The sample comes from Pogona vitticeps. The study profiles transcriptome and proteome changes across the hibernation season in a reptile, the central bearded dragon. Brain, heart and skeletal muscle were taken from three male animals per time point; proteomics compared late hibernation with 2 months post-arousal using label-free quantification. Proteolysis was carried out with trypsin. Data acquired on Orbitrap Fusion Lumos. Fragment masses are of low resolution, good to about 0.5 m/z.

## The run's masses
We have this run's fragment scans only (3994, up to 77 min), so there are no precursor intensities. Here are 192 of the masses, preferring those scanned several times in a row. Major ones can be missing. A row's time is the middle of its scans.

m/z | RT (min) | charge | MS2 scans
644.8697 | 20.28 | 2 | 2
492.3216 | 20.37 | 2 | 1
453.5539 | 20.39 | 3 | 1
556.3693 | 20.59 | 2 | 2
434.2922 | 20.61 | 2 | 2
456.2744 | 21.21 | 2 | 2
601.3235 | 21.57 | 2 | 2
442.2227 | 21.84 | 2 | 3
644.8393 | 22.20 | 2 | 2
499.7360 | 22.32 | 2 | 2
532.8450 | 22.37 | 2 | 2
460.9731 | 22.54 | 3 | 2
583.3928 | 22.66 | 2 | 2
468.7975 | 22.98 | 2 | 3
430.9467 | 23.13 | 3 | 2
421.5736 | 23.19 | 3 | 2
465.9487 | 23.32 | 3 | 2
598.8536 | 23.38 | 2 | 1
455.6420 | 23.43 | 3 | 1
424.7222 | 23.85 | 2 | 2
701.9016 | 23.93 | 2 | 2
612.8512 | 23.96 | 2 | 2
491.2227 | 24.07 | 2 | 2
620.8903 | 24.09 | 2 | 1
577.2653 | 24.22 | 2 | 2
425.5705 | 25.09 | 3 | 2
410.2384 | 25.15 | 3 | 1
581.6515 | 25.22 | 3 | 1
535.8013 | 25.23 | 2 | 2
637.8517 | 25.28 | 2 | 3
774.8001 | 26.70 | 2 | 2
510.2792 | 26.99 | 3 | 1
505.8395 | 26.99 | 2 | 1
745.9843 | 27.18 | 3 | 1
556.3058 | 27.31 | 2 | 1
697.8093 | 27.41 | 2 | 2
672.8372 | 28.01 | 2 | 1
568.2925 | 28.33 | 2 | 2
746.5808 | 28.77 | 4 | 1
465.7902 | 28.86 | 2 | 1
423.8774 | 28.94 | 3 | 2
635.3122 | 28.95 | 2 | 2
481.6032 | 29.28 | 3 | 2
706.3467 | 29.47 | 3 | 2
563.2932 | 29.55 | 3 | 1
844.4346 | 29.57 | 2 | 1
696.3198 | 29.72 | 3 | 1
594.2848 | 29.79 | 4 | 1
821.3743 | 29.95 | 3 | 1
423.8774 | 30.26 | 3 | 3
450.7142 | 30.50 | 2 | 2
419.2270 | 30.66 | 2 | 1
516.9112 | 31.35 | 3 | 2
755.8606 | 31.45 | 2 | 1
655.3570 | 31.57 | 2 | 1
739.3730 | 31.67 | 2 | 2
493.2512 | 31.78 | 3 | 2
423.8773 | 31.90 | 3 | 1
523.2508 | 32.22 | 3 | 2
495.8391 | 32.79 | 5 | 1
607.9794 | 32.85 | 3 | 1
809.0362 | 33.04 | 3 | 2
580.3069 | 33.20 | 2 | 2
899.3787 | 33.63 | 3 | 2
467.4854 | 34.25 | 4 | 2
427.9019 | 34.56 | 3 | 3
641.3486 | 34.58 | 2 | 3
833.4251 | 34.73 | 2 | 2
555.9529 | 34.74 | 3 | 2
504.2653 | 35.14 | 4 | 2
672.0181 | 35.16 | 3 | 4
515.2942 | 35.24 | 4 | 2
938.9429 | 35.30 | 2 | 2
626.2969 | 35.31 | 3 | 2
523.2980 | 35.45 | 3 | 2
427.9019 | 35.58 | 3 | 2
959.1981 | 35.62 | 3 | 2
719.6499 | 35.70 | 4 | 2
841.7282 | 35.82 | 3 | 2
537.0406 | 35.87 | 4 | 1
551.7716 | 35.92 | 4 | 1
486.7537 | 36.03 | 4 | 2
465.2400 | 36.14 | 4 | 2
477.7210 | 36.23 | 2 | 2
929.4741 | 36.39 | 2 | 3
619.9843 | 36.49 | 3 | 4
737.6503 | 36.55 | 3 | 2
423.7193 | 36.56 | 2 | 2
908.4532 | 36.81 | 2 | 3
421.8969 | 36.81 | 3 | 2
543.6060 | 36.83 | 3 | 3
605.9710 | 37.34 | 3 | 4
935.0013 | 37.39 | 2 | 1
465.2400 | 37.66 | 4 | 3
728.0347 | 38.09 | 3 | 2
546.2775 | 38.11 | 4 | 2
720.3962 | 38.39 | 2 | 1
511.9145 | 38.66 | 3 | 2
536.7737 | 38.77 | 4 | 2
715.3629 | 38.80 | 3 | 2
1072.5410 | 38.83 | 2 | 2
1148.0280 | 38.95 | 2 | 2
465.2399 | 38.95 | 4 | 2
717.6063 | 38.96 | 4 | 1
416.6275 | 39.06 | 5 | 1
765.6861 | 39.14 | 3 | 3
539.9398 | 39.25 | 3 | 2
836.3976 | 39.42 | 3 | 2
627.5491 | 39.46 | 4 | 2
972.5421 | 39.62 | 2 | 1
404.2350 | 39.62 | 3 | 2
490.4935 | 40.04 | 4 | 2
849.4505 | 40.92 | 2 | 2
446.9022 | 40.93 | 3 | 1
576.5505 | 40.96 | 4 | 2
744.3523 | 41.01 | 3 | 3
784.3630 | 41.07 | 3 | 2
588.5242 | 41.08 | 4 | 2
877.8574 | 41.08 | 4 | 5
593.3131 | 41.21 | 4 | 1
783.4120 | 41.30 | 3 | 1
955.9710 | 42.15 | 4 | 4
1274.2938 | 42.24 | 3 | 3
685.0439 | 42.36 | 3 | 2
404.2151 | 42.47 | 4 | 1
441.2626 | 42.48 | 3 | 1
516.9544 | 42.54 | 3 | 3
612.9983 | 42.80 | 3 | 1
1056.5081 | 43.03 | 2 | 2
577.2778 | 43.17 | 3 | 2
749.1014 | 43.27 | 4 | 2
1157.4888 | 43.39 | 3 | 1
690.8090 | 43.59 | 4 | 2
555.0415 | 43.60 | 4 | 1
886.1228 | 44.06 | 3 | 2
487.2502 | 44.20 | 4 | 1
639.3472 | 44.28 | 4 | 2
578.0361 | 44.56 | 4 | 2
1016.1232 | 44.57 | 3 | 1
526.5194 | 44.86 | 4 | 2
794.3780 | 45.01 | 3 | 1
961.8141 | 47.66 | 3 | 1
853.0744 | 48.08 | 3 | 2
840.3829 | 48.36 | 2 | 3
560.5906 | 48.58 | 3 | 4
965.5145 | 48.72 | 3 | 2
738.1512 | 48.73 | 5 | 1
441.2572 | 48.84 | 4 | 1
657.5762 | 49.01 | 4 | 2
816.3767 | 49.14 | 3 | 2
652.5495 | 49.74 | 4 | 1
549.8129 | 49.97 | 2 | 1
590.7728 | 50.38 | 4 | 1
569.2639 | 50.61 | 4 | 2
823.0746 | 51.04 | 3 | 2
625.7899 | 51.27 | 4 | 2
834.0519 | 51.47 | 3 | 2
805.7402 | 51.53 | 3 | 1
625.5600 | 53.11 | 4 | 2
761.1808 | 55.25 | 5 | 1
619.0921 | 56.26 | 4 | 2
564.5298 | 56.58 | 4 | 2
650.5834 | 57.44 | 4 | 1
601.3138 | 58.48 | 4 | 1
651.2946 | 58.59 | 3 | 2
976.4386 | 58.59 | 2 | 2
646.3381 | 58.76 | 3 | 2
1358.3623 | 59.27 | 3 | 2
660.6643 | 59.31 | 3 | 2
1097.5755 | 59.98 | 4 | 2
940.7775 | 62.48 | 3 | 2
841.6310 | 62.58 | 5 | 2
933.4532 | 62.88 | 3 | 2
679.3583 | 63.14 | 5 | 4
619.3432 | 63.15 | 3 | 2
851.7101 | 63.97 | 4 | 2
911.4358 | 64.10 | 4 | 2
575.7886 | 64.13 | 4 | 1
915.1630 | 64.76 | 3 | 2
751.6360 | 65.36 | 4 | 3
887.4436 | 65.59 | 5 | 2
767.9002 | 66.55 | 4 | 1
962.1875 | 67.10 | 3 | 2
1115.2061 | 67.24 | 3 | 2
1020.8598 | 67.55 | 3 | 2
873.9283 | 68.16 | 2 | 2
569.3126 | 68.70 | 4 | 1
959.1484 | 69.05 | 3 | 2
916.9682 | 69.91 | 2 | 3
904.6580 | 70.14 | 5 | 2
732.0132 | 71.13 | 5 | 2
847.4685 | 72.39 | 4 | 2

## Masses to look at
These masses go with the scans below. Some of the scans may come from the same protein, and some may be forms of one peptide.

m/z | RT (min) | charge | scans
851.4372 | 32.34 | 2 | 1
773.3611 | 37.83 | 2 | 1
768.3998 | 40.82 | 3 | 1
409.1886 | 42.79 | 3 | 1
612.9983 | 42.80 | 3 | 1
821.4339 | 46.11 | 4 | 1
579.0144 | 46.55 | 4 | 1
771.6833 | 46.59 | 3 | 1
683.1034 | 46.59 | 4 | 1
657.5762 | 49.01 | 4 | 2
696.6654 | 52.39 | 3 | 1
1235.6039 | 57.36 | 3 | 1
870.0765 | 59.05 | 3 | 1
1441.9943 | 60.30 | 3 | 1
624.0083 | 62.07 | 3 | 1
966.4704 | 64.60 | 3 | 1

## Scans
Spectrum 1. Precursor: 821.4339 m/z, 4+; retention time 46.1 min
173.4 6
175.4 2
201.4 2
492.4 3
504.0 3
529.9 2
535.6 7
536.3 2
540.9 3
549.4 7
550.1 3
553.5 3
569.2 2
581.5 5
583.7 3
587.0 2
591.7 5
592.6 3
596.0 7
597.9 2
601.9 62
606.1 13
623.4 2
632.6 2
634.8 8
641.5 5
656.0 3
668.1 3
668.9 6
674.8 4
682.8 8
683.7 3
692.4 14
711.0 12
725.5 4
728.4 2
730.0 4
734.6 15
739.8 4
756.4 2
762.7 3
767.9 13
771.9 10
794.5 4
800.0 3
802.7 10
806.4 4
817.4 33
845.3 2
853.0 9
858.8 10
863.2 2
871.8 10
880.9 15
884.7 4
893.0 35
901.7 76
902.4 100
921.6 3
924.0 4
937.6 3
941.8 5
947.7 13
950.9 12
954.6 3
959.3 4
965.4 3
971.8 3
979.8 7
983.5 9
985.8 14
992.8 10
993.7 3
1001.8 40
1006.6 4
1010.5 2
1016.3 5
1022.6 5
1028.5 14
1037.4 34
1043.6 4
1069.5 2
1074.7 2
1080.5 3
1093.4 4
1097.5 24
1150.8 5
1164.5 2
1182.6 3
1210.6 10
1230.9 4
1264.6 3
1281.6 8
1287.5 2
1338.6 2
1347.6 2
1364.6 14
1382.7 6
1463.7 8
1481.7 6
Proposed sequence: SIQDHEIC[Carbamidomethyl]NLATVPTHGVVTRPERAQVVR - 0.99
Source protein: Serotransferrin (TF, A0A6J0T3Z2)
Identified fragments: [(728.4, "y6"), (954.6, "y8"), (802.7, "y14 2+"), (853.0, "y15 2+"), (950.9, "y17 2+"), (634.8, "y17 3+"), (1001.8, "y18 2+"), (1037.4, "y19 2+"), (1150.8, "y21 2+"), (767.9, "y21 3+"), (1230.9, "y22 2+"), (858.8, "y23 3+"), (985.8, "y26 3+"), (581.5, "b5"), (983.5, "b8"), (1097.5, "b9"), (1210.6, "b10"), (606.1, "b10 2+"), (1281.6, "b11"), (1382.7, "b12"), (1481.7, "b13"), (992.8, "y18-H2O 2+"), (806.4, "b7-NH3"), (965.4, "b8-H2O"), (1080.5, "b9-NH3"), (1264.6, "b11-NH3"), (1364.6, "b12-H2O"), (1463.7, "b13-H2O"), (901.7, "y16 2+ or y24 3+")]

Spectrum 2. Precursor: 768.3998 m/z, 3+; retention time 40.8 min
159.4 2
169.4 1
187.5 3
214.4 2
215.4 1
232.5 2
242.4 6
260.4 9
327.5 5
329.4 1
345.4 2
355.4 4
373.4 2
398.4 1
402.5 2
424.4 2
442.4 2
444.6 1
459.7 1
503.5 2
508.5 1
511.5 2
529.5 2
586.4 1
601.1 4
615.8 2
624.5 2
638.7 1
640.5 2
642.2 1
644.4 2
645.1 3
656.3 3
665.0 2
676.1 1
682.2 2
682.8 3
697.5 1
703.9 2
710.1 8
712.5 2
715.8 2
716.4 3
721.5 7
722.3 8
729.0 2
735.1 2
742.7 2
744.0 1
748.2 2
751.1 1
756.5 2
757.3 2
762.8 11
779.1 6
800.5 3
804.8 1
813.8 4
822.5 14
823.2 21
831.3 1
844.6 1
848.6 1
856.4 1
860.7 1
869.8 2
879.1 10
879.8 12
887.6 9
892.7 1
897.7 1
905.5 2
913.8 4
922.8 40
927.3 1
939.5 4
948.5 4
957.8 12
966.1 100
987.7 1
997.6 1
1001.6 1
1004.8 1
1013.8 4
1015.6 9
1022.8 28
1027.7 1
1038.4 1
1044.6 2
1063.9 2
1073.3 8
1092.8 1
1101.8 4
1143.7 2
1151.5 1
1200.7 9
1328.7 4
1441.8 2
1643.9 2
Proposed sequence: TGTISSISDLQGKKSC[Carbamidomethyl]HTGLGR - 0.99
Source protein: Serotransferrin (TF, A0A6J0T3Z2)
Identified fragments: [(345.4, "y3"), (503.5, "y5"), (640.5, "y6"), (800.5, "y7"), (887.6, "y8"), (1015.6, "y9"), (1143.7, "y10"), (1200.7, "y11"), (1328.7, "y12"), (665.0, "y12 2+"), (721.5, "y13 2+"), (779.1, "y14 2+"), (822.5, "y15 2+"), (879.1, "y16 2+"), (922.8, "y17 2+"), (966.1, "y18 2+"), (1022.8, "y19 2+"), (682.2, "y19 3+"), (1073.3, "y20 2+"), (1101.8, "y21 2+"), (159.4, "b2"), (260.4, "b3"), (645.1, "b13 2+"), (913.8, "y17-H2O 2+"), (1013.8, "y19-H2O 2+"), (762.8, "p-H2O 3+")]

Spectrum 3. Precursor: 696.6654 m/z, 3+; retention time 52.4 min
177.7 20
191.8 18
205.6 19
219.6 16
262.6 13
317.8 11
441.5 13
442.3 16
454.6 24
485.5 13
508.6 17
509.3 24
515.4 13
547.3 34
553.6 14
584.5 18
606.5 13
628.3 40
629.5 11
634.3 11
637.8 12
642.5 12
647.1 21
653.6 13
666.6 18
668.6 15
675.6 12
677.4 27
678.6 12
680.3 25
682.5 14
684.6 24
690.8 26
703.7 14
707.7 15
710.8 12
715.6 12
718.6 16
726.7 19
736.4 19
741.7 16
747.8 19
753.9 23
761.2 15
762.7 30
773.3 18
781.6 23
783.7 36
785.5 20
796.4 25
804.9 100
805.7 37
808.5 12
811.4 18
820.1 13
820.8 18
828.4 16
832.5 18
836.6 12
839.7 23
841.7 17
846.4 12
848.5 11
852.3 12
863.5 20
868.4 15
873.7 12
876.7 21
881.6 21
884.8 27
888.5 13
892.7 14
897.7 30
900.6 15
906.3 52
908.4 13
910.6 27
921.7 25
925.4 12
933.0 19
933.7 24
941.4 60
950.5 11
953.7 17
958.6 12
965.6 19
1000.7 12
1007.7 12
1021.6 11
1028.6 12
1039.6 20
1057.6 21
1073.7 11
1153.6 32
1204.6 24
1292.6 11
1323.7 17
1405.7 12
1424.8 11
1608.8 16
Proposed sequence: SMTC[Carbamidomethyl]PSTGLNEEDLVHIGK - 0.99
Source protein: 2-oxoglutarate dehydrogenase complex component E1 (OGDH, A0A6J0UEZ2)
Identified fragments: [(454.6, "y4"), (553.6, "y5"), (666.6, "y6"), (781.6, "y7"), (910.6, "y8"), (1039.6, "y9"), (1153.6, "y10"), (634.3, "y11 2+"), (1323.7, "y12"), (442.3, "y12 3+"), (1424.8, "y13"), (1608.8, "y15"), (804.9, "y15 2+"), (690.8, "p-H2O 3+")]

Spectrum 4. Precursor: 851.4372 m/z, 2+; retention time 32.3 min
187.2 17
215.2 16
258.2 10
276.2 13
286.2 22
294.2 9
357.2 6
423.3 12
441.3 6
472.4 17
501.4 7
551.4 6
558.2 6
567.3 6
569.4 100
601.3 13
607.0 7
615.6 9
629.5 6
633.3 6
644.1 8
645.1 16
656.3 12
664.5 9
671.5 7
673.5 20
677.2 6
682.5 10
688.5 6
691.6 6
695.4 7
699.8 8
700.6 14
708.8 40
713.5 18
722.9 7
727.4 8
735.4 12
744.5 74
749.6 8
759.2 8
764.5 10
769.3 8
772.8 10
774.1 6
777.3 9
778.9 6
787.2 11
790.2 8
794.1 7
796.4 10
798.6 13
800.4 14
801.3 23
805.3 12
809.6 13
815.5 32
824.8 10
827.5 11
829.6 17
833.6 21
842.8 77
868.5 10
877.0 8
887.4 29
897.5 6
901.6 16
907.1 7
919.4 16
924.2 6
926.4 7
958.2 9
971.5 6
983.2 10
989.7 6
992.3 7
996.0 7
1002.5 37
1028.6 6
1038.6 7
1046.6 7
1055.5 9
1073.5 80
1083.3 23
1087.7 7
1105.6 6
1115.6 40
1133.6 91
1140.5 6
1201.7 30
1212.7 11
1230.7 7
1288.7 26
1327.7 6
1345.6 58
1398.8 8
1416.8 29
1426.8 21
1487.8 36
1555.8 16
Proposed sequence: TLAAGSKADSSGSPPVEK - 0.99
Source protein: NADH dehydrogenase [ubiquinone] 1 alpha subcomplex subunit 7 (NDUFA7, A0A6J0SJM1)
Identified fragments: [(276.2, "y2"), (472.4, "y4"), (569.4, "y5"), (656.3, "y6"), (713.5, "y7"), (800.4, "y8"), (887.4, "y9"), (1002.5, "y10"), (1073.5, "y11"), (1201.7, "y12"), (1288.7, "y13"), (645.1, "y13 2+"), (1345.6, "y14"), (673.5, "y14 2+"), (1416.8, "y15"), (708.8, "y15 2+"), (1487.8, "y16"), (744.5, "y16 2+"), (215.2, "b2"), (286.2, "b3"), (501.4, "b6"), (629.5, "b7"), (700.6, "b8"), (815.5, "b9"), (1046.6, "b12"), (1133.6, "b13"), (567.3, "b13 2+"), (1230.7, "b14"), (1426.8, "b16"), (1555.8, "b17"), (551.4, "y5-H2O"), (695.4, "y7-H2O"), (1055.5, "y11-H2O"), (682.5, "b8-H2O"), (971.5, "b11-H2O"), (1028.6, "b12-H2O"), (1115.6, "b13-H2O"), (1212.7, "b14-H2O"), (187.2, "a2"), (1105.6, "a13"), (258.2, "a3 or y2-H2O"), (601.3, "y12 2+ or a7"), (664.5, "b15 2+ or y14-H2O 2+"), (842.8, "p-H2O 2+")]

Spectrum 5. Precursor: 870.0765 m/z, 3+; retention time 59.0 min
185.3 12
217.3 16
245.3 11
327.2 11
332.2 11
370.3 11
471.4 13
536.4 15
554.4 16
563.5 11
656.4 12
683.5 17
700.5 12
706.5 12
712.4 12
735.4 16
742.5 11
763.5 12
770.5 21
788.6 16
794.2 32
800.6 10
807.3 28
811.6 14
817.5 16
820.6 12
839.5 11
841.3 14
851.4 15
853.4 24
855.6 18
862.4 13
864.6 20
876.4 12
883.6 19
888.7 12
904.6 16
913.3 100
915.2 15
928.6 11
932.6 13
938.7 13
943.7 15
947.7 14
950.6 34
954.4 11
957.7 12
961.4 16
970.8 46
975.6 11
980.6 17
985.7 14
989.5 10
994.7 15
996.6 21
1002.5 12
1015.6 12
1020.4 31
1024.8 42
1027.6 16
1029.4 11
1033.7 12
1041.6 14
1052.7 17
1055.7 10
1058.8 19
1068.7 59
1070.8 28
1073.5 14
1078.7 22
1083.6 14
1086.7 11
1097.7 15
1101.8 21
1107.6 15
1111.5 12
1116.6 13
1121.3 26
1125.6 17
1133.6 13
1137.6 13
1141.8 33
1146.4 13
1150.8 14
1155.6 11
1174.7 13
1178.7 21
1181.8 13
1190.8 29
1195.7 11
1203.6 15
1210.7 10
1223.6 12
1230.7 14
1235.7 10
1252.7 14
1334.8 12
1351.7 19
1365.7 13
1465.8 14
Proposed sequence: NDPFSGYSGAFNC[Carbamidomethyl]LKSGAGDVAFVK - 0.90
Source protein: Serotransferrin (TF, A0A6J0T3Z2)
Identified fragments: [(563.5, "y5"), (735.4, "y7"), (950.6, "y10"), (1078.7, "y11"), (1351.7, "y13"), (1465.8, "y14"), (807.3, "y15 2+"), (1024.8, "y20 2+"), (1141.8, "y22 2+"), (794.2, "y23 3+"), (327.2, "b3"), (932.6, "y10-H2O"), (1125.6, "b11-H2O")]

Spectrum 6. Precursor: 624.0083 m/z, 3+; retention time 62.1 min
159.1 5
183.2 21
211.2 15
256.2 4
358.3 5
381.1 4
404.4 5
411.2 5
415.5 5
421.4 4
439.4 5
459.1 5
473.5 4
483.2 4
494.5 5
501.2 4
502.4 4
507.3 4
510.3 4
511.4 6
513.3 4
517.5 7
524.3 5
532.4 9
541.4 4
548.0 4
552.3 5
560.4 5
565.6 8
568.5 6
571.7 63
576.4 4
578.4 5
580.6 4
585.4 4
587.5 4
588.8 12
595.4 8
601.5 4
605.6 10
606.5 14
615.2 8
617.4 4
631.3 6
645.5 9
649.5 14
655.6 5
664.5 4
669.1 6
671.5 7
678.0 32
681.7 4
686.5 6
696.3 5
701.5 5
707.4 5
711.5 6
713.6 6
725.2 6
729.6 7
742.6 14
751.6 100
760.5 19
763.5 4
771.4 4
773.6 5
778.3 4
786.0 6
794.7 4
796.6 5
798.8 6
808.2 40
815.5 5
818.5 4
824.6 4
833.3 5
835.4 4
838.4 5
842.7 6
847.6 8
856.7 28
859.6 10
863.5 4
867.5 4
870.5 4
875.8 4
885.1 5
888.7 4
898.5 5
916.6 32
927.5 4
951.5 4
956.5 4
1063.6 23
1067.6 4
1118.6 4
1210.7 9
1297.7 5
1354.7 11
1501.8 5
Proposed sequence: SAPLFGSFFGVDKIGTVK - 0.99
Source protein: Mitochondrial amidoxime reducing component 2-like (LOC110075368, A0A6J0T0T0)
Identified fragments: [(517.5, "y5"), (645.5, "y6"), (760.5, "y7"), (859.6, "y8"), (916.6, "y9"), (1063.6, "y10"), (532.4, "y10 2+"), (1210.7, "y11"), (605.6, "y11 2+"), (1297.7, "y12"), (649.5, "y12 2+"), (1354.7, "y13"), (678.0, "y13 2+"), (1501.8, "y14"), (751.6, "y14 2+"), (808.2, "y15 2+"), (856.7, "y16 2+"), (571.7, "y16 3+"), (595.4, "y17 3+"), (159.1, "b2"), (256.2, "b3"), (742.6, "y14-H2O 2+ or y7-H2O")]

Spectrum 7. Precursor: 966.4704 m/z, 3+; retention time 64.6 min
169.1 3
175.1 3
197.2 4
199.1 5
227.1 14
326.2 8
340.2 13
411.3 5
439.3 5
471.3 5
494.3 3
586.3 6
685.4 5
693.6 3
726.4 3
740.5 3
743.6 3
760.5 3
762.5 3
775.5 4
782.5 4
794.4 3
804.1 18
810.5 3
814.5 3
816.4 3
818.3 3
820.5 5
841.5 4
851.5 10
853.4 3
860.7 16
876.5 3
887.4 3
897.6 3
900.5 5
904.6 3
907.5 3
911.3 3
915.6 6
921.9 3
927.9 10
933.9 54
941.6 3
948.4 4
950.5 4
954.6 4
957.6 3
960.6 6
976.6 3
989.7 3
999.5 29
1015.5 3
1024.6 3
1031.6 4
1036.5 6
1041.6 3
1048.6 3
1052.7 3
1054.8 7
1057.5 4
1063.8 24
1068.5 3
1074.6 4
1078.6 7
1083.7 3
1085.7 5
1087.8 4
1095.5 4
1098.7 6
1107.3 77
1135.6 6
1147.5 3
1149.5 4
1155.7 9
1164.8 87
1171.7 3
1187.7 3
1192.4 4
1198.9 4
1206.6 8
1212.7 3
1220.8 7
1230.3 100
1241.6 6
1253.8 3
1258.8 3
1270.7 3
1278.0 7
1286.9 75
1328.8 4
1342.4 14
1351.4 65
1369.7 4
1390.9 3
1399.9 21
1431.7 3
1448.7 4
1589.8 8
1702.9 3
Proposed sequence: VPELMDSQMFLGYQYYTATQSLRR - 0.99
Source protein: Serotransferrin (TF, A0A6J0T3Z2)
Identified fragments: [(175.1, "y1"), (760.5, "y6"), (1095.5, "y9"), (1258.8, "y10"), (775.5, "y12 2+"), (804.1, "y13 2+"), (860.7, "y14 2+"), (933.9, "y15 2+"), (999.5, "y16 2+"), (1063.8, "y17 2+"), (1107.3, "y18 2+"), (1164.8, "y19 2+"), (1230.3, "y20 2+"), (1286.9, "y21 2+"), (1351.4, "y22 2+"), (1399.9, "y23 2+"), (197.2, "b2"), (326.2, "b3"), (439.3, "b4"), (685.4, "b6"), (900.5, "b8"), (1031.6, "b9"), (1078.6, "y9-NH3"), (1241.6, "y10-NH3"), (1369.7, "y11-NH3"), (1589.8, "y13-NH3"), (851.5, "y14-H2O 2+"), (1155.7, "y19-H2O 2+"), (1342.4, "y22-H2O 2+"), (169.1, "a2"), (927.9, "y23-H2O 3+ or y23-NH3 3+")]

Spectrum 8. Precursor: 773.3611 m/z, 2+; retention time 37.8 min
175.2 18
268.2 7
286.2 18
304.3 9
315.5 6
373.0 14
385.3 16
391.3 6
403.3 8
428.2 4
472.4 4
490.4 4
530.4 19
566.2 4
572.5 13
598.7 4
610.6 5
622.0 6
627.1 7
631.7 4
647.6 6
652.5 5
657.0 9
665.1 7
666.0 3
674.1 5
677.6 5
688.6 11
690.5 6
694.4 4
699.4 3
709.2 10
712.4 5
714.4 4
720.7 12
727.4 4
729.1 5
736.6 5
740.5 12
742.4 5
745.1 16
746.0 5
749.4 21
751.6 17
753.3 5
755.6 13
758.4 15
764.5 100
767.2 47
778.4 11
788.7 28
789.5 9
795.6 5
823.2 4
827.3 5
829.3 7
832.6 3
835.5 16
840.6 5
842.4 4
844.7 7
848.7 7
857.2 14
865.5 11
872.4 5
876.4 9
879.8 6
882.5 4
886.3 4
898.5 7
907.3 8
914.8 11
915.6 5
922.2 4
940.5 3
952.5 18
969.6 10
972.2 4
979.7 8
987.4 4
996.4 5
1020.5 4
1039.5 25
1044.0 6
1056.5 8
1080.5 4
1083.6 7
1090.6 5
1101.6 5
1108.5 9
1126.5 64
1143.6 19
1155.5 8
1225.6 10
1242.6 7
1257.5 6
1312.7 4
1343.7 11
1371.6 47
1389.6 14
Proposed sequence: [Acetyl]-SSSVSSSSTFRSER - 0.99
Source protein: Heat shock protein beta-7-like (LOC110089830, A0A6J0V9B7)
Identified fragments: [(175.2, "y1"), (391.3, "y3"), (694.4, "y5"), (795.6, "y6"), (882.5, "y7"), (969.6, "y8"), (1056.5, "y9"), (1143.6, "y10"), (572.5, "y10 2+"), (709.2, "y13 2+"), (403.3, "b4"), (490.4, "b5"), (751.6, "b8"), (1155.5, "b11"), (1371.6, "b13"), (530.4, "y4-NH3"), (778.4, "y6-NH3"), (865.5, "y7-NH3"), (952.5, "y8-NH3"), (1039.5, "y9-NH3"), (1126.5, "y10-NH3"), (1312.7, "y12-NH3"), (385.3, "b4-H2O"), (1343.7, "a13"), (286.2, "b3-H2O or y2-H2O"), (304.3, "y2 or b3"), (1225.6, "b12-NH3 or y11-NH3"), (764.5, "p-H2O 2+")]

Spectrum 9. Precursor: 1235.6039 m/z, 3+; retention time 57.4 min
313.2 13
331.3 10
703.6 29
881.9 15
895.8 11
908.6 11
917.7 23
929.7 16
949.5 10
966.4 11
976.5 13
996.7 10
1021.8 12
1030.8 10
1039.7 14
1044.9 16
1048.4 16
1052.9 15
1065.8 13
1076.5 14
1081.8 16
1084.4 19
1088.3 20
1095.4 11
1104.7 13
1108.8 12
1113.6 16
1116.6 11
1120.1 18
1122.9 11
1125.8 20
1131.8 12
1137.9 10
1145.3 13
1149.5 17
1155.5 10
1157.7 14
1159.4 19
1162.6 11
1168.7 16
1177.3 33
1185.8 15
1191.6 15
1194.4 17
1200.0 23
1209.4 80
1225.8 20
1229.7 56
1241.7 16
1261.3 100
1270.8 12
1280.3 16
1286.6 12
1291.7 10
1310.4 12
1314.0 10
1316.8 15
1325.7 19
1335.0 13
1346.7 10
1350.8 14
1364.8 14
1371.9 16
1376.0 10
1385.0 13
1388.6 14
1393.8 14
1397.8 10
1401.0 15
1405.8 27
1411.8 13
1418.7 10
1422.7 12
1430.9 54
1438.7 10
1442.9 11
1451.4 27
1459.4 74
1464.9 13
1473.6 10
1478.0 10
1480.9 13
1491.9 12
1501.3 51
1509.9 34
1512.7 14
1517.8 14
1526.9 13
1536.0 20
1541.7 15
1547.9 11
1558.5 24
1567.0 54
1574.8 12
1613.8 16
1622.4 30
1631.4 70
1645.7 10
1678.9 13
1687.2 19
Proposed sequence: GTTAIENTGPNKPAWASGYGPNDFQLLC[Carbamidomethyl]LNGERR - 0.90
Source protein: Serotransferrin (TF, A0A6J0T3Z2)
Identified fragments: [(1405.8, "y11"), (703.6, "y11 2+"), (1048.4, "y18 2+"), (1177.3, "y20 2+"), (1261.3, "y22 2+"), (1430.9, "y25 2+"), (1459.4, "y26 2+"), (1509.9, "y27 2+"), (1567.0, "y28 2+"), (1631.4, "y29 2+"), (1113.6, "y9-NH3"), (1622.4, "y29-H2O 2+"), (313.2, "y2-H2O or b4-H2O"), (331.3, "y2 or b4"), (1229.7, "p-H2O 3+")]

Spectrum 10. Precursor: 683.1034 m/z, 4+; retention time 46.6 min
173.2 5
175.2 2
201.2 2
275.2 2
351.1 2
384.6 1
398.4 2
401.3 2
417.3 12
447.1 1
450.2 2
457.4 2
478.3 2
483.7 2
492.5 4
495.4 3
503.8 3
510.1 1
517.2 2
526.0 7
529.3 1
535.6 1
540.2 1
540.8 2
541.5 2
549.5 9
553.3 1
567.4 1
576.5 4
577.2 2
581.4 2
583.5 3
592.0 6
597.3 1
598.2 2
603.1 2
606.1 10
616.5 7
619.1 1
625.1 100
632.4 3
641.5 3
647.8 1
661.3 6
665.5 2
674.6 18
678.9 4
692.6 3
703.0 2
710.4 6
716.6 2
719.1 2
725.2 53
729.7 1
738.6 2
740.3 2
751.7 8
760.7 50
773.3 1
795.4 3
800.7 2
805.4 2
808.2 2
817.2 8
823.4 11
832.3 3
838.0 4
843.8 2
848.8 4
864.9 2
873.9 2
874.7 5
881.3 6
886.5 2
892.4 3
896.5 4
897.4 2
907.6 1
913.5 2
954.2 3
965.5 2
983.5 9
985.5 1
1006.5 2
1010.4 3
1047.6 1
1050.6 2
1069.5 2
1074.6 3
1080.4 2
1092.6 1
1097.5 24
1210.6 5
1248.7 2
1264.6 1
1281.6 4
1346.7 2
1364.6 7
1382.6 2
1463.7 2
Against scan 1, the neutral mass is about 553.32 Da lighter. Recurring here: that scan's b5, b8, b9, b10, b10 2+ and b11. Moved by the same mass, divided by the ion's charge: that scan's y6 to 175.2 (y1 here), y15 2+ to 576.5 (y10 2+ here), y17 2+ to 674.6 (y12 2+ here), y18 2+ to 725.2 (y13 2+ here), y19 2+ to 760.7 (y14 2+ here).
Proposed sequence: SIQDHEIC[Carbamidomethyl]NLATVPTHGVVTRPER - 0.99
Source protein: Serotransferrin (TF, A0A6J0T3Z2)
Identified fragments: [(175.2, "y1"), (913.5, "y8"), (457.4, "y8 2+"), (576.5, "y10 2+"), (625.1, "y11 2+"), (674.6, "y12 2+"), (725.2, "y13 2+"), (760.7, "y14 2+"), (817.2, "y15 2+"), (954.2, "y17 2+"), (581.4, "b5"), (710.4, "b6"), (823.4, "b7"), (983.5, "b8"), (1097.5, "b9"), (549.5, "b9 2+"), (1210.6, "b10"), (606.1, "b10 2+"), (1281.6, "b11"), (896.5, "y8-NH3"), (1080.4, "b9-NH3"), (1364.6, "b12-H2O"), (173.2, "a2"), (897.4, "y8-NH3 M+1")]

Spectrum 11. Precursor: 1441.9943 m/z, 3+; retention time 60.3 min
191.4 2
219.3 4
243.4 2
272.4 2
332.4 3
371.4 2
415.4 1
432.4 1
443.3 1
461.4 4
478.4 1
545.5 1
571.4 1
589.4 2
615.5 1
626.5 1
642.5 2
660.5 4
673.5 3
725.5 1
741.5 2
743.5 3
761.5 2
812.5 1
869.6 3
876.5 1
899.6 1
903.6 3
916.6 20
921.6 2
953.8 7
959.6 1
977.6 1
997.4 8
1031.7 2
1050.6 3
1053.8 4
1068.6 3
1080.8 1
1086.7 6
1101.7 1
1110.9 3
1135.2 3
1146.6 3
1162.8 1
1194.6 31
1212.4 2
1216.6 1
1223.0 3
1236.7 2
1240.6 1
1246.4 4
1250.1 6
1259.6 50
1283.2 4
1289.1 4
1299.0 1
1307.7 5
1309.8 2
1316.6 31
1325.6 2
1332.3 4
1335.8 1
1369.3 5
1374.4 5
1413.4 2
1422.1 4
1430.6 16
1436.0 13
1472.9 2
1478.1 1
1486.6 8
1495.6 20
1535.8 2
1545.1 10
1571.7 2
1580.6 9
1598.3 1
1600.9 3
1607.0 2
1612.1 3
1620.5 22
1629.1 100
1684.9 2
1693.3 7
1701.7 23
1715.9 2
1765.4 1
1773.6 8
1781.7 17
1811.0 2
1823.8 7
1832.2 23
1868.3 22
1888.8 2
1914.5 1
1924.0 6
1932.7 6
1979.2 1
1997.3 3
Proposed sequence: SMLEQATC[Carbamidomethyl]FPAVENDDKPANLSPTLREFMDNEQLC[Carbamidomethyl]PR - 0.99
Source protein: Alpha-fetoprotein-like (LOC110089944, A0A6J0VBV7)
Identified fragments: [(673.5, "y5"), (916.6, "y7"), (1031.7, "y8"), (1110.9, "y18 2+"), (1194.6, "y20 2+"), (1316.6, "y22 2+"), (1430.6, "y24 2+"), (1495.6, "y25 2+"), (1545.1, "y26 2+"), (1580.6, "y27 2+"), (1629.1, "y28 2+"), (1868.3, "y32 2+"), (1932.7, "y33 2+"), (1997.3, "y34 2+"), (332.4, "b3"), (589.4, "b5"), (660.5, "b6"), (761.5, "b7"), (1068.6, "b9"), (1693.3, "y29-H2O 2+"), (1823.8, "y31-H2O 2+"), (743.5, "b7-H2O"), (997.4, "y25 3+ or y16 2+"), (1436.0, "p-H2O 3+")]

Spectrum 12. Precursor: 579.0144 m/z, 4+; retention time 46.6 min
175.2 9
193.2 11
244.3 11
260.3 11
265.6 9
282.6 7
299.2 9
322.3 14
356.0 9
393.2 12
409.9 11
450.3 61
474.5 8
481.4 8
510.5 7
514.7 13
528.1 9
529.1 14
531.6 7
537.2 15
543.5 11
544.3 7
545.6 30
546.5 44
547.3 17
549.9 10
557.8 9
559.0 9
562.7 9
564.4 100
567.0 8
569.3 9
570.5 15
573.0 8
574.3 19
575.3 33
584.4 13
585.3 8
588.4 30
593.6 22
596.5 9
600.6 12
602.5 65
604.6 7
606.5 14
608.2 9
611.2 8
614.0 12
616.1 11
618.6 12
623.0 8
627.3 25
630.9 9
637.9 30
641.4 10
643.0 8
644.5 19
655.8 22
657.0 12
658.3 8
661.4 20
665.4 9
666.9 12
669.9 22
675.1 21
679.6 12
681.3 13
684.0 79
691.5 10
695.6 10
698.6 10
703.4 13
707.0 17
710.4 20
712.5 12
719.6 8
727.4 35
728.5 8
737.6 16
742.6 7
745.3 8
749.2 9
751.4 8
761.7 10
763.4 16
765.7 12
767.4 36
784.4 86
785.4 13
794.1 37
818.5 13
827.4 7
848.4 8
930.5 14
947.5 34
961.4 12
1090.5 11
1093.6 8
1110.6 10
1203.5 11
Proposed sequence: NKC[Carbamidomethyl]KDNSNEIYYGYNGAFR - 0.99
Source protein: Serotransferrin (TF, A0A6J0T3Z2)
Identified fragments: [(175.2, "y1"), (322.3, "y2"), (450.3, "y4"), (564.4, "y5"), (282.6, "y5 2+"), (727.4, "y6"), (784.4, "y7"), (947.5, "y8"), (474.5, "y8 2+"), (1110.6, "y9"), (637.9, "y16 3+"), (961.4, "b8"), (481.4, "b8 2+"), (1090.5, "b9"), (545.6, "b9 2+"), (1203.5, "b10"), (602.5, "b10 2+"), (684.0, "b11 2+"), (794.1, "b13 2+"), (710.4, "y6-NH3"), (767.4, "y7-NH3"), (930.5, "y8-NH3"), (1093.6, "y9-NH3"), (728.5, "y6 M+1"), (785.4, "y7 M+1")]

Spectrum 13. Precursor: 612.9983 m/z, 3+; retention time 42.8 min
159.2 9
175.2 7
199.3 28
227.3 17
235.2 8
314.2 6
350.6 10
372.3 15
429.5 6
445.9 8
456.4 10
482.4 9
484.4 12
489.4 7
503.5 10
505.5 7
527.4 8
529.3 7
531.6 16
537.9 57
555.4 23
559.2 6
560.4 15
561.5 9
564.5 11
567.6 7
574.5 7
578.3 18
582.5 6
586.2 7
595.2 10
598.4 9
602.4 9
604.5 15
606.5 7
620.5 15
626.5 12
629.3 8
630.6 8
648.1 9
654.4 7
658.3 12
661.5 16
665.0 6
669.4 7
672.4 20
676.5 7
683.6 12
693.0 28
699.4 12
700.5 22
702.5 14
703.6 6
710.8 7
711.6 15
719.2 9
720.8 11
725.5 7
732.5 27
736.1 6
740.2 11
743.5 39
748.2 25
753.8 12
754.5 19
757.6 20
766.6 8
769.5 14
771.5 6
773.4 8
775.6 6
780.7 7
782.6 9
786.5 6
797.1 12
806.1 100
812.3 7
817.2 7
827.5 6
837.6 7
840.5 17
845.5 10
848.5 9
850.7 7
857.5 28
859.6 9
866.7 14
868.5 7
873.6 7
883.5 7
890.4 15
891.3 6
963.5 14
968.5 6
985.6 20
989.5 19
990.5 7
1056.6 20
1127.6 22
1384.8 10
Proposed sequence: IIPESGLAAQNPDEVKR - 0.99
Source protein: 2-oxoglutarate dehydrogenase complex component E1 (OGDH, A0A6J0UEZ2)
Identified fragments: [(175.2, "y1"), (531.6, "y4"), (743.5, "y6"), (372.3, "y6 2+"), (857.5, "y7"), (429.5, "y7 2+"), (985.6, "y8"), (1056.6, "y9"), (1127.6, "y10"), (564.5, "y10 2+"), (1384.8, "y13"), (693.0, "y13 2+"), (757.6, "y14 2+"), (505.5, "y14 3+"), (806.1, "y15 2+"), (537.9, "y15 3+"), (227.3, "b2"), (725.5, "y6-H2O"), (840.5, "y7-NH3"), (968.5, "y8-NH3"), (199.3, "a2")]

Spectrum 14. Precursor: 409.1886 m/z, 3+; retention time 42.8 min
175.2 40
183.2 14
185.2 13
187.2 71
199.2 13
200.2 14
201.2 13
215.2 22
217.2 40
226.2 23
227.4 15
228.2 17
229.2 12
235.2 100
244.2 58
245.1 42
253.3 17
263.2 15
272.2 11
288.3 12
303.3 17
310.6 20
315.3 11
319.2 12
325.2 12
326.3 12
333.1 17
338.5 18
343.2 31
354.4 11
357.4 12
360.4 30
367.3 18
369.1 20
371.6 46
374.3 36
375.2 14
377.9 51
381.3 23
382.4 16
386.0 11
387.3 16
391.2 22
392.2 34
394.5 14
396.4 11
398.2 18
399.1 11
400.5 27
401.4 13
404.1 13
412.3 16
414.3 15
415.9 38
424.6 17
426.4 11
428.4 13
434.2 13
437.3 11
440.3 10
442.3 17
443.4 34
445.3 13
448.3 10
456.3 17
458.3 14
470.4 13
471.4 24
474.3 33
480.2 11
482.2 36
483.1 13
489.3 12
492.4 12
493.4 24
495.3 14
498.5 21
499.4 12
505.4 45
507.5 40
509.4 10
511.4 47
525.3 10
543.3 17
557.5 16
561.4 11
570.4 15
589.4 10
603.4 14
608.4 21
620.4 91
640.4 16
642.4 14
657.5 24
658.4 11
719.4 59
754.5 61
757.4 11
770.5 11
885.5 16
Proposed sequence: DFDEVDMAKR - 0.99
Source protein: ADP-ribosylhydrolase ARH3 (ADPRS, A0ABM5ERV0)
Identified fragments: [(175.2, "y1"), (303.3, "y2"), (374.3, "y3"), (505.4, "y4"), (620.4, "y5"), (719.4, "y6"), (360.4, "y6 2+"), (482.2, "y8 2+"), (263.2, "b2"), (235.2, "a2")]

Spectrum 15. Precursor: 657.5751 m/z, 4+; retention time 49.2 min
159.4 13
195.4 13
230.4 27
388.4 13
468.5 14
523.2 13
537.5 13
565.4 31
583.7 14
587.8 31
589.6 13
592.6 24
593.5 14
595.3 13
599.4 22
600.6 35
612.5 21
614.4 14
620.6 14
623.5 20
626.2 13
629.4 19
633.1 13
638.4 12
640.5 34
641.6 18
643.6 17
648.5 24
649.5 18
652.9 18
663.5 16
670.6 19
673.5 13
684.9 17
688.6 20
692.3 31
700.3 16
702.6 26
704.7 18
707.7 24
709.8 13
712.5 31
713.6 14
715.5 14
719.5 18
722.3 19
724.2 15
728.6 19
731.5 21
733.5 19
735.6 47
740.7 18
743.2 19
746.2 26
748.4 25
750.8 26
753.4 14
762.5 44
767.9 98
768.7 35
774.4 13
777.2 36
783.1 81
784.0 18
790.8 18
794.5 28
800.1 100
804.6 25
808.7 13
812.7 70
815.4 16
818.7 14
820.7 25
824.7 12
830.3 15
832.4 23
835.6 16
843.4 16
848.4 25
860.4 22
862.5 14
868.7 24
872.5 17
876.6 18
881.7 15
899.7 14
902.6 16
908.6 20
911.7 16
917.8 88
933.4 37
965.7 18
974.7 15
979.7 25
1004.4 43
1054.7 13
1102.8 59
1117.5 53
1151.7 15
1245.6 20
Proposed sequence: TQPPPC[Carbamidomethyl]LPLGPSHKLAGNYYC[Carbamidomethyl]TR - 0.99
Source protein: NADH dehydrogenase [ubiquinone] 1 alpha subcomplex subunit 7 (NDUFA7, A0A6J0SJM1)
Identified fragments: [(599.4, "y4"), (762.5, "y5"), (933.4, "y7"), (1004.4, "y8"), (1117.5, "y9"), (917.8, "y16 2+"), (1102.8, "y19 2+"), (767.9, "y20 3+"), (800.1, "y21 3+"), (794.5, "b7"), (623.5, "b12 2+ or y10 2+"), (692.3, "y11 2+ or b13 2+"), (735.6, "y12 2+ or y19 3+"), (812.7, "b15 2+ or y14 2+"), (876.6, "b17 2+ or y6"), (1245.6, "y10 or b12")]

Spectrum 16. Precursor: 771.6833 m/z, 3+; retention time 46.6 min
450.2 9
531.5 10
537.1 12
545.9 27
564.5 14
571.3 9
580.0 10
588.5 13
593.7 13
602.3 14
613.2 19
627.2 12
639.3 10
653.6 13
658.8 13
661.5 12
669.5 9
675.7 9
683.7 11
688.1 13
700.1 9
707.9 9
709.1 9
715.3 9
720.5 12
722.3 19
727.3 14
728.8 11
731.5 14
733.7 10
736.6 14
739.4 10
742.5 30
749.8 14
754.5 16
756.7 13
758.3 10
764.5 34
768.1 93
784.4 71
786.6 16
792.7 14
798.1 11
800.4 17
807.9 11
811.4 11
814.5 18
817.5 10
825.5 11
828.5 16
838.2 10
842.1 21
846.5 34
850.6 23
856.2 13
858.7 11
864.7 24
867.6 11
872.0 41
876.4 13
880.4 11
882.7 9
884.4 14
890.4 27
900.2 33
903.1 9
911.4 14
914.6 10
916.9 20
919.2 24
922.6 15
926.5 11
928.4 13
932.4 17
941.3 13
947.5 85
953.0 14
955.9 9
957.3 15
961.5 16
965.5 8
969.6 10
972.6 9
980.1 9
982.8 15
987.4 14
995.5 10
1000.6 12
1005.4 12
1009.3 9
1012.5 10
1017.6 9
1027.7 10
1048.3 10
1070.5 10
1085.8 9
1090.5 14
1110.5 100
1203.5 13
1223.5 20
The same neutral mass as scan 12, in a different charge state and at about the same time. Recurring here: scan 12's b9 2+, b10, b10 2+, y4, y6, y7, y8 and y9.
Proposed sequence: NKC[Carbamidomethyl]KDNSNEIYYGYNGAFR - 0.99
Source protein: Serotransferrin (TF, A0A6J0T3Z2)
Identified fragments: [(450.2, "y4"), (727.3, "y6"), (784.4, "y7"), (947.5, "y8"), (1110.5, "y9"), (1223.5, "y10"), (1090.5, "b9"), (545.9, "b9 2+"), (1203.5, "b10"), (602.3, "b10 2+"), (932.4, "b15 2+")]

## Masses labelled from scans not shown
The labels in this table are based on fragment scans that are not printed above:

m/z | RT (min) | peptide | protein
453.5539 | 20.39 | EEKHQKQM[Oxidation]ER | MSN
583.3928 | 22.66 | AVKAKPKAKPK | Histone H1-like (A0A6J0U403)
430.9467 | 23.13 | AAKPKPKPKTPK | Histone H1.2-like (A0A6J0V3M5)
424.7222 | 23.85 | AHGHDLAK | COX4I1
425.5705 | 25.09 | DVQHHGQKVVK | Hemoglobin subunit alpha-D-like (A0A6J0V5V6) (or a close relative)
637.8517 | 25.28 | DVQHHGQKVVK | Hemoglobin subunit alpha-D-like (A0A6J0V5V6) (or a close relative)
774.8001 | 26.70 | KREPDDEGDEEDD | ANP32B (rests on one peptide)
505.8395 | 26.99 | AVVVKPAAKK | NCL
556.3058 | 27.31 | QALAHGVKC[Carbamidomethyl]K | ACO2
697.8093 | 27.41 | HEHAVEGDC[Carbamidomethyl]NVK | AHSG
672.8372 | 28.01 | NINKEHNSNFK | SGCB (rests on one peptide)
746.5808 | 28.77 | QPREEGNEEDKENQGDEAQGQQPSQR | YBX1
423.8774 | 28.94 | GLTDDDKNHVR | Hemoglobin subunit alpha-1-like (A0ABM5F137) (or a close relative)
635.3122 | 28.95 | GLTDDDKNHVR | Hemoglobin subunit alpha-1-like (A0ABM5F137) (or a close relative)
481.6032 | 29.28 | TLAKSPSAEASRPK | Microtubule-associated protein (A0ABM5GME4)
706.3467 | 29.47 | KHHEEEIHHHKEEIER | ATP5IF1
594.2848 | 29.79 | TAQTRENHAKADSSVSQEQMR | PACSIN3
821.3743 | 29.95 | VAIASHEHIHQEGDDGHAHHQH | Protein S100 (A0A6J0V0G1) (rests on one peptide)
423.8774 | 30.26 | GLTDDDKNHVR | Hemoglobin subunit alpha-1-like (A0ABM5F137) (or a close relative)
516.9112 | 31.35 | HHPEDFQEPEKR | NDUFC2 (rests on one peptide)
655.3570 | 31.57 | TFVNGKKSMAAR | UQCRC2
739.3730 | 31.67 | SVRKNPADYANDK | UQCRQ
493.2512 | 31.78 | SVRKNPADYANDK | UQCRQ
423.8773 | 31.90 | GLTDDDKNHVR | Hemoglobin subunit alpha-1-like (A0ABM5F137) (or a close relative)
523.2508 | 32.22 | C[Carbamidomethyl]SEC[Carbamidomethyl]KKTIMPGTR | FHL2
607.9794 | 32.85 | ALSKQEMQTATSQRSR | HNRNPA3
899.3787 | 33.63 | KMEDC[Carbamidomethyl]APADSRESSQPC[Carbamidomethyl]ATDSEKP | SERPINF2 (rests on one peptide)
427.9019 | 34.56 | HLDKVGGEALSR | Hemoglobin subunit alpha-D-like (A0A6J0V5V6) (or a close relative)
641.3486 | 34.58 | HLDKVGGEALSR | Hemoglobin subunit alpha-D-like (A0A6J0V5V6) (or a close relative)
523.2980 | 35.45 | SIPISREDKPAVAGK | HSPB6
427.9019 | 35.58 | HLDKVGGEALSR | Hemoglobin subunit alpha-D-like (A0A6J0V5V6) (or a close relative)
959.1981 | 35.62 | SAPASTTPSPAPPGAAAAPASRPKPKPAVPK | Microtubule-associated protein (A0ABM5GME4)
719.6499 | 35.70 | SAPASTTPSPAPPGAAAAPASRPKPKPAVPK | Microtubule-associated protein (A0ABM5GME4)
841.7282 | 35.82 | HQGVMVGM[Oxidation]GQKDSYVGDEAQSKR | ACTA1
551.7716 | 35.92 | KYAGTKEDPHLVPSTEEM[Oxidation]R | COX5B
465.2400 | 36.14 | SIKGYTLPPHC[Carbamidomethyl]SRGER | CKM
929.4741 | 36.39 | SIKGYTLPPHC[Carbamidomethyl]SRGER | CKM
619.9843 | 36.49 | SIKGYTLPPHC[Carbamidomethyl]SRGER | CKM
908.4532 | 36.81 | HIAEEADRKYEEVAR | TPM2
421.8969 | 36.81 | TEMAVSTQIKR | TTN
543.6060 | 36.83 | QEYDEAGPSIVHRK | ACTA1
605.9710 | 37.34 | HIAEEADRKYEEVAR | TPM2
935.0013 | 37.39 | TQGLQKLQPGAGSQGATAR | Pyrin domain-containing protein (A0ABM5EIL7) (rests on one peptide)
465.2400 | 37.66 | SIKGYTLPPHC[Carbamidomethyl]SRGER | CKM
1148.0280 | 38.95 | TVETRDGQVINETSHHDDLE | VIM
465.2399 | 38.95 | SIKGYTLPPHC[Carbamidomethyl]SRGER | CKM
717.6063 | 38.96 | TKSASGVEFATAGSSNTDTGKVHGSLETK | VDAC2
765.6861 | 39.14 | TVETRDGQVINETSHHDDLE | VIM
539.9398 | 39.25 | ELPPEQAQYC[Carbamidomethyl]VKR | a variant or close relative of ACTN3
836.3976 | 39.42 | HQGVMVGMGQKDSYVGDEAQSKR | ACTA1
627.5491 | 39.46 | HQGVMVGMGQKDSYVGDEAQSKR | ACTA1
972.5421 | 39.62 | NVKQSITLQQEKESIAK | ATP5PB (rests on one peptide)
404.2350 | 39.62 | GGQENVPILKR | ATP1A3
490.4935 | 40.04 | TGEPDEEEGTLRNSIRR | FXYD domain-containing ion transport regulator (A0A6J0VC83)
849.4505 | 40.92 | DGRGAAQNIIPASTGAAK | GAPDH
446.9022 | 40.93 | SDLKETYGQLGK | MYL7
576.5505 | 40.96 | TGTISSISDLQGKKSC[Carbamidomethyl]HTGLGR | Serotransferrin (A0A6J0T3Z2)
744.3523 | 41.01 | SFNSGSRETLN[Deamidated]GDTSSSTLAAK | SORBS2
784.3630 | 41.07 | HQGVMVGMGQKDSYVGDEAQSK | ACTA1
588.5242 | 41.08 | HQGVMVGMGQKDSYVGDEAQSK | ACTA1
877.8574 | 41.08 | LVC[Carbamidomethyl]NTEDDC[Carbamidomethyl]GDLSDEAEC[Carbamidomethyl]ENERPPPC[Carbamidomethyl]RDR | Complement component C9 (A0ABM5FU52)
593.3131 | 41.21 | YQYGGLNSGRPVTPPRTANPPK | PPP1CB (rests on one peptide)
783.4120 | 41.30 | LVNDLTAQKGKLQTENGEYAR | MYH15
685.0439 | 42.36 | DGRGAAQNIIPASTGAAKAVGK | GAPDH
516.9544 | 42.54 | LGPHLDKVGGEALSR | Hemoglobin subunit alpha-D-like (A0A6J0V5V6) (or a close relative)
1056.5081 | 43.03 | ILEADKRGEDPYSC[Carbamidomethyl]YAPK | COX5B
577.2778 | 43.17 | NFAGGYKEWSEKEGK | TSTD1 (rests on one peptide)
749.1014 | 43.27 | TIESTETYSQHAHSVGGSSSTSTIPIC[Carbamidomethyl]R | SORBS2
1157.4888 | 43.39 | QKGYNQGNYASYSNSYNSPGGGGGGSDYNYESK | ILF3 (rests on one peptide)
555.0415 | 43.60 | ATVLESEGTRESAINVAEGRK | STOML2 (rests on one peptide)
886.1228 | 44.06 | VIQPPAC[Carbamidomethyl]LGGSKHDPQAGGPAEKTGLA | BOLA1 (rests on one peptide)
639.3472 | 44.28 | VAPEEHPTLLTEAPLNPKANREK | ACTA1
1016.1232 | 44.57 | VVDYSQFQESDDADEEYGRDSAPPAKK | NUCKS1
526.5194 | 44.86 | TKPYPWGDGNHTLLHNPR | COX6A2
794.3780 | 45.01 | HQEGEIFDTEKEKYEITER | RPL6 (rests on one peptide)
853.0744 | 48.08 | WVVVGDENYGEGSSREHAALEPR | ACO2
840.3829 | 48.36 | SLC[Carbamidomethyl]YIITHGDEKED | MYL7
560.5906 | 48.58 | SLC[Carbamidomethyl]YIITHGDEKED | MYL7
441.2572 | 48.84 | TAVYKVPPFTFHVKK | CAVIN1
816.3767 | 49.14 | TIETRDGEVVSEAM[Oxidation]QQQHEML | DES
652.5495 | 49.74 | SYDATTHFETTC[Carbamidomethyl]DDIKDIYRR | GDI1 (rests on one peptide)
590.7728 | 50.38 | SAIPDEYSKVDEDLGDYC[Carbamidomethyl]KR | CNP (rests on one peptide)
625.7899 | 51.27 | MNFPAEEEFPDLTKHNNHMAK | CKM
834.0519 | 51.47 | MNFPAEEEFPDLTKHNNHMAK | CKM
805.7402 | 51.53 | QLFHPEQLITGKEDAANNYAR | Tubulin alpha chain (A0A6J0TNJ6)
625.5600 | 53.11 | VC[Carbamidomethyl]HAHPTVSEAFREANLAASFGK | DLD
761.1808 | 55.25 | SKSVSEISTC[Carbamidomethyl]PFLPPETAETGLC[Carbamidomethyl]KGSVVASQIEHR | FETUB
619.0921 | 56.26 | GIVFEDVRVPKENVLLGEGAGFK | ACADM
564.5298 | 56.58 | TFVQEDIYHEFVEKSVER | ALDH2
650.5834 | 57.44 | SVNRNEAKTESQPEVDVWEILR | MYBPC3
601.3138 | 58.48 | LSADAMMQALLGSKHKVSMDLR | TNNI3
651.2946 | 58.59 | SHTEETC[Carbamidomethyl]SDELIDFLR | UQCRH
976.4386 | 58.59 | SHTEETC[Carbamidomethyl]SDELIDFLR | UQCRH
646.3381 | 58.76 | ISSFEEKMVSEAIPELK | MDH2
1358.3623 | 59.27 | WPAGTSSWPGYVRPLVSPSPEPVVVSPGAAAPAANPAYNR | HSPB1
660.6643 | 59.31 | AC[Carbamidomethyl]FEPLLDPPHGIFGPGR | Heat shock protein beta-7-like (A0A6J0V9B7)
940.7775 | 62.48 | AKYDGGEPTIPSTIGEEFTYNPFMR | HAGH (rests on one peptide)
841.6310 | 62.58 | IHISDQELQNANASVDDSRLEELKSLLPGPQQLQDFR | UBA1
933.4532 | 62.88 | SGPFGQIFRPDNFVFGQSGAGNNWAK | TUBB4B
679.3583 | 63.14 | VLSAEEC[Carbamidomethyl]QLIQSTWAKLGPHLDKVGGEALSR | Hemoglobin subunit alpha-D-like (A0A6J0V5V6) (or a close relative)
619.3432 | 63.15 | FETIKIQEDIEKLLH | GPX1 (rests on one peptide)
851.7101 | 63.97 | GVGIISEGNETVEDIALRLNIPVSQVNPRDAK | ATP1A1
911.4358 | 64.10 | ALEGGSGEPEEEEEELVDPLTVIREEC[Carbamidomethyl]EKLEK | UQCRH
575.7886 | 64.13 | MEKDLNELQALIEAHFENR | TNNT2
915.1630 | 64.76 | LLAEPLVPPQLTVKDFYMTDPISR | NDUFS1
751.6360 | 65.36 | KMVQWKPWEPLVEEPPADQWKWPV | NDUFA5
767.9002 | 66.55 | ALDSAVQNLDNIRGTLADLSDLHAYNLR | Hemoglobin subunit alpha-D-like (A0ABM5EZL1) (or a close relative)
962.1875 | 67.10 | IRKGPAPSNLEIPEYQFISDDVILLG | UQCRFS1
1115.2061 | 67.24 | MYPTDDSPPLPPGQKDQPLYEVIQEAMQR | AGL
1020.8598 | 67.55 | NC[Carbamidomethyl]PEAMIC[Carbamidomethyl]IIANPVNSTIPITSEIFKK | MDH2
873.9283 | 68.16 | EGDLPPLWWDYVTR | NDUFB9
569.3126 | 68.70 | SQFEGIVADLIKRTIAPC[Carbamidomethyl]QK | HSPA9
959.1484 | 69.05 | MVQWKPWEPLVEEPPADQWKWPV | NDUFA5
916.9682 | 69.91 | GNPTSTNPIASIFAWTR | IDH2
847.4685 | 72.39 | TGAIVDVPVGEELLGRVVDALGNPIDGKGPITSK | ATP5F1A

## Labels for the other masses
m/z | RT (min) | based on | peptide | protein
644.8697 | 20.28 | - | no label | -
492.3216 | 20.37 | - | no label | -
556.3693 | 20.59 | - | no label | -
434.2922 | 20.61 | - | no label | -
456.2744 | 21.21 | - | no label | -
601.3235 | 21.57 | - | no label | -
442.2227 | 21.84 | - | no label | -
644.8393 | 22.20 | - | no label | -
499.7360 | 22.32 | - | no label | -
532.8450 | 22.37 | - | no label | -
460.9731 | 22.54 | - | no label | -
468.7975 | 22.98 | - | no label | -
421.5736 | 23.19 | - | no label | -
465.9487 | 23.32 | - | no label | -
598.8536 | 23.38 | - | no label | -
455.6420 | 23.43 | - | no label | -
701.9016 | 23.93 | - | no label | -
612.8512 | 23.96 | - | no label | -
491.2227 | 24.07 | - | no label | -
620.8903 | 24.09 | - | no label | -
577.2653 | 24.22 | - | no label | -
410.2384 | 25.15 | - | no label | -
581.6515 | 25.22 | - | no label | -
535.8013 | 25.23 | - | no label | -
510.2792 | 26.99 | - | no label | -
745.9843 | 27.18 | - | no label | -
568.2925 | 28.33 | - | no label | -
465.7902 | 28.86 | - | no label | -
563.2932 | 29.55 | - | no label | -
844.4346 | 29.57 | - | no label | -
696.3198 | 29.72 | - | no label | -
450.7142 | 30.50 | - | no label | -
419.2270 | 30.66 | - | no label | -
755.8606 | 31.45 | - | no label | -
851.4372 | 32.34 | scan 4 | TLAAGSKADSSGSPPVEK | NDUFA7
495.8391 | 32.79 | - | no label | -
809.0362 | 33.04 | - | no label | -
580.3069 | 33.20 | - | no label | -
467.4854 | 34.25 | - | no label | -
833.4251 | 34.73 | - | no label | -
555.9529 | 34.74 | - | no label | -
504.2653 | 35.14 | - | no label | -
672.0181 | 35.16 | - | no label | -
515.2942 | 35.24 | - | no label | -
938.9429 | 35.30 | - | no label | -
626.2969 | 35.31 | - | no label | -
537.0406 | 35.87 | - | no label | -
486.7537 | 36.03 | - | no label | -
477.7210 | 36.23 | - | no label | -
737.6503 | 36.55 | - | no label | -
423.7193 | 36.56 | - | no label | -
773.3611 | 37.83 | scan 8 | [Acetyl]-SSSVSSSSTFRSER | Heat shock protein beta-7-like (A0A6J0V9B7)
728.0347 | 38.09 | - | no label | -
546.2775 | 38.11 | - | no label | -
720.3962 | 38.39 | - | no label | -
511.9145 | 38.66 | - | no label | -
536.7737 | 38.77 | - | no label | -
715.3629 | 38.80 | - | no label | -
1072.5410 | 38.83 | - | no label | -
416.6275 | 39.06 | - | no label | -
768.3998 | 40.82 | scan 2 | TGTISSISDLQGKKSC[Carbamidomethyl]HTGLGR | Serotransferrin (A0A6J0T3Z2)
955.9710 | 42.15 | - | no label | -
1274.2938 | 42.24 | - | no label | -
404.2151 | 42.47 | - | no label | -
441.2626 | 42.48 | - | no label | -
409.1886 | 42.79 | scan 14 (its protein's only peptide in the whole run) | DFDEVDMAKR | ADPRS (rests on one peptide)
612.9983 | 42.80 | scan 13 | IIPESGLAAQNPDEVKR | OGDH
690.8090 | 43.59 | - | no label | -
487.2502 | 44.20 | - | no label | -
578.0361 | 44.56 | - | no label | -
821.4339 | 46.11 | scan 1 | SIQDHEIC[Carbamidomethyl]NLATVPTHGVVTRPERAQVVR | Serotransferrin (A0A6J0T3Z2)
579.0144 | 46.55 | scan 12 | NKC[Carbamidomethyl]KDNSNEIYYGYNGAFR | Serotransferrin (A0A6J0T3Z2)
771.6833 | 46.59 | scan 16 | NKC[Carbamidomethyl]KDNSNEIYYGYNGAFR | Serotransferrin (A0A6J0T3Z2)
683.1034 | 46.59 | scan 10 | SIQDHEIC[Carbamidomethyl]NLATVPTHGVVTRPER | Serotransferrin (A0A6J0T3Z2)
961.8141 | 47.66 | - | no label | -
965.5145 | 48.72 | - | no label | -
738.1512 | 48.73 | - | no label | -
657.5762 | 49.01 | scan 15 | TQPPPC[Carbamidomethyl]LPLGPSHKLAGNYYC[Carbamidomethyl]TR | NDUFA7
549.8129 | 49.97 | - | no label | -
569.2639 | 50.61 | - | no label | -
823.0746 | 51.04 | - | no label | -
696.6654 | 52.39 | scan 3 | SMTC[Carbamidomethyl]PSTGLNEEDLVHIGK | OGDH
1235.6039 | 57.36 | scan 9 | GTTAIENTGPNKPAWASGYGPNDFQLLC[Carbamidomethyl]LNGERR | Serotransferrin (A0A6J0T3Z2)
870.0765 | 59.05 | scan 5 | NDPFSGYSGAFNC[Carbamidomethyl]LKSGAGDVAFVK | Serotransferrin (A0A6J0T3Z2)
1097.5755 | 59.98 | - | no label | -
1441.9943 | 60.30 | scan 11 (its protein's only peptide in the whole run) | SMLEQATC[Carbamidomethyl]FPAVENDDKPANLSPTLREFMDNEQLC[Carbamidomethyl]PR | Alpha-fetoprotein-like (A0A6J0VBV7) (rests on one peptide)
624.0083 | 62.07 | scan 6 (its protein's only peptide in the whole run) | SAPLFGSFFGVDKIGTVK | Mitochondrial amidoxime reducing component 2-like (A0A6J0T0T0) (rests on one peptide)
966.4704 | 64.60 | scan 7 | VPELMDSQMFLGYQYYTATQSLRR | Serotransferrin (A0A6J0T3Z2)
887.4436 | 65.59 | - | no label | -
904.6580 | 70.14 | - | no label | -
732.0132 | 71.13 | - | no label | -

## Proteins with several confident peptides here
- Scans 1, 2, 5, 7, 9, 10, 12 and 16: 7 peptides of Serotransferrin (TF, A0A6J0T3Z2). These scans cover residues 115-136, 199-223, 319-342, 528-546 and 559-621 of its 702 residues.
- Scans 3 and 13: 2 peptides of 2-oxoglutarate dehydrogenase complex component E1 (OGDH, A0A6J0UEZ2). These scans cover residues 613-631 and 894-910 of its 1033 residues.
- Scans 4 and 15: 2 peptides of NADH dehydrogenase [ubiquinone] 1 alpha subcomplex subunit 7 (NDUFA7, A0A6J0SJM1). These scans cover residues 35-57 and 75-92 of its 113 residues.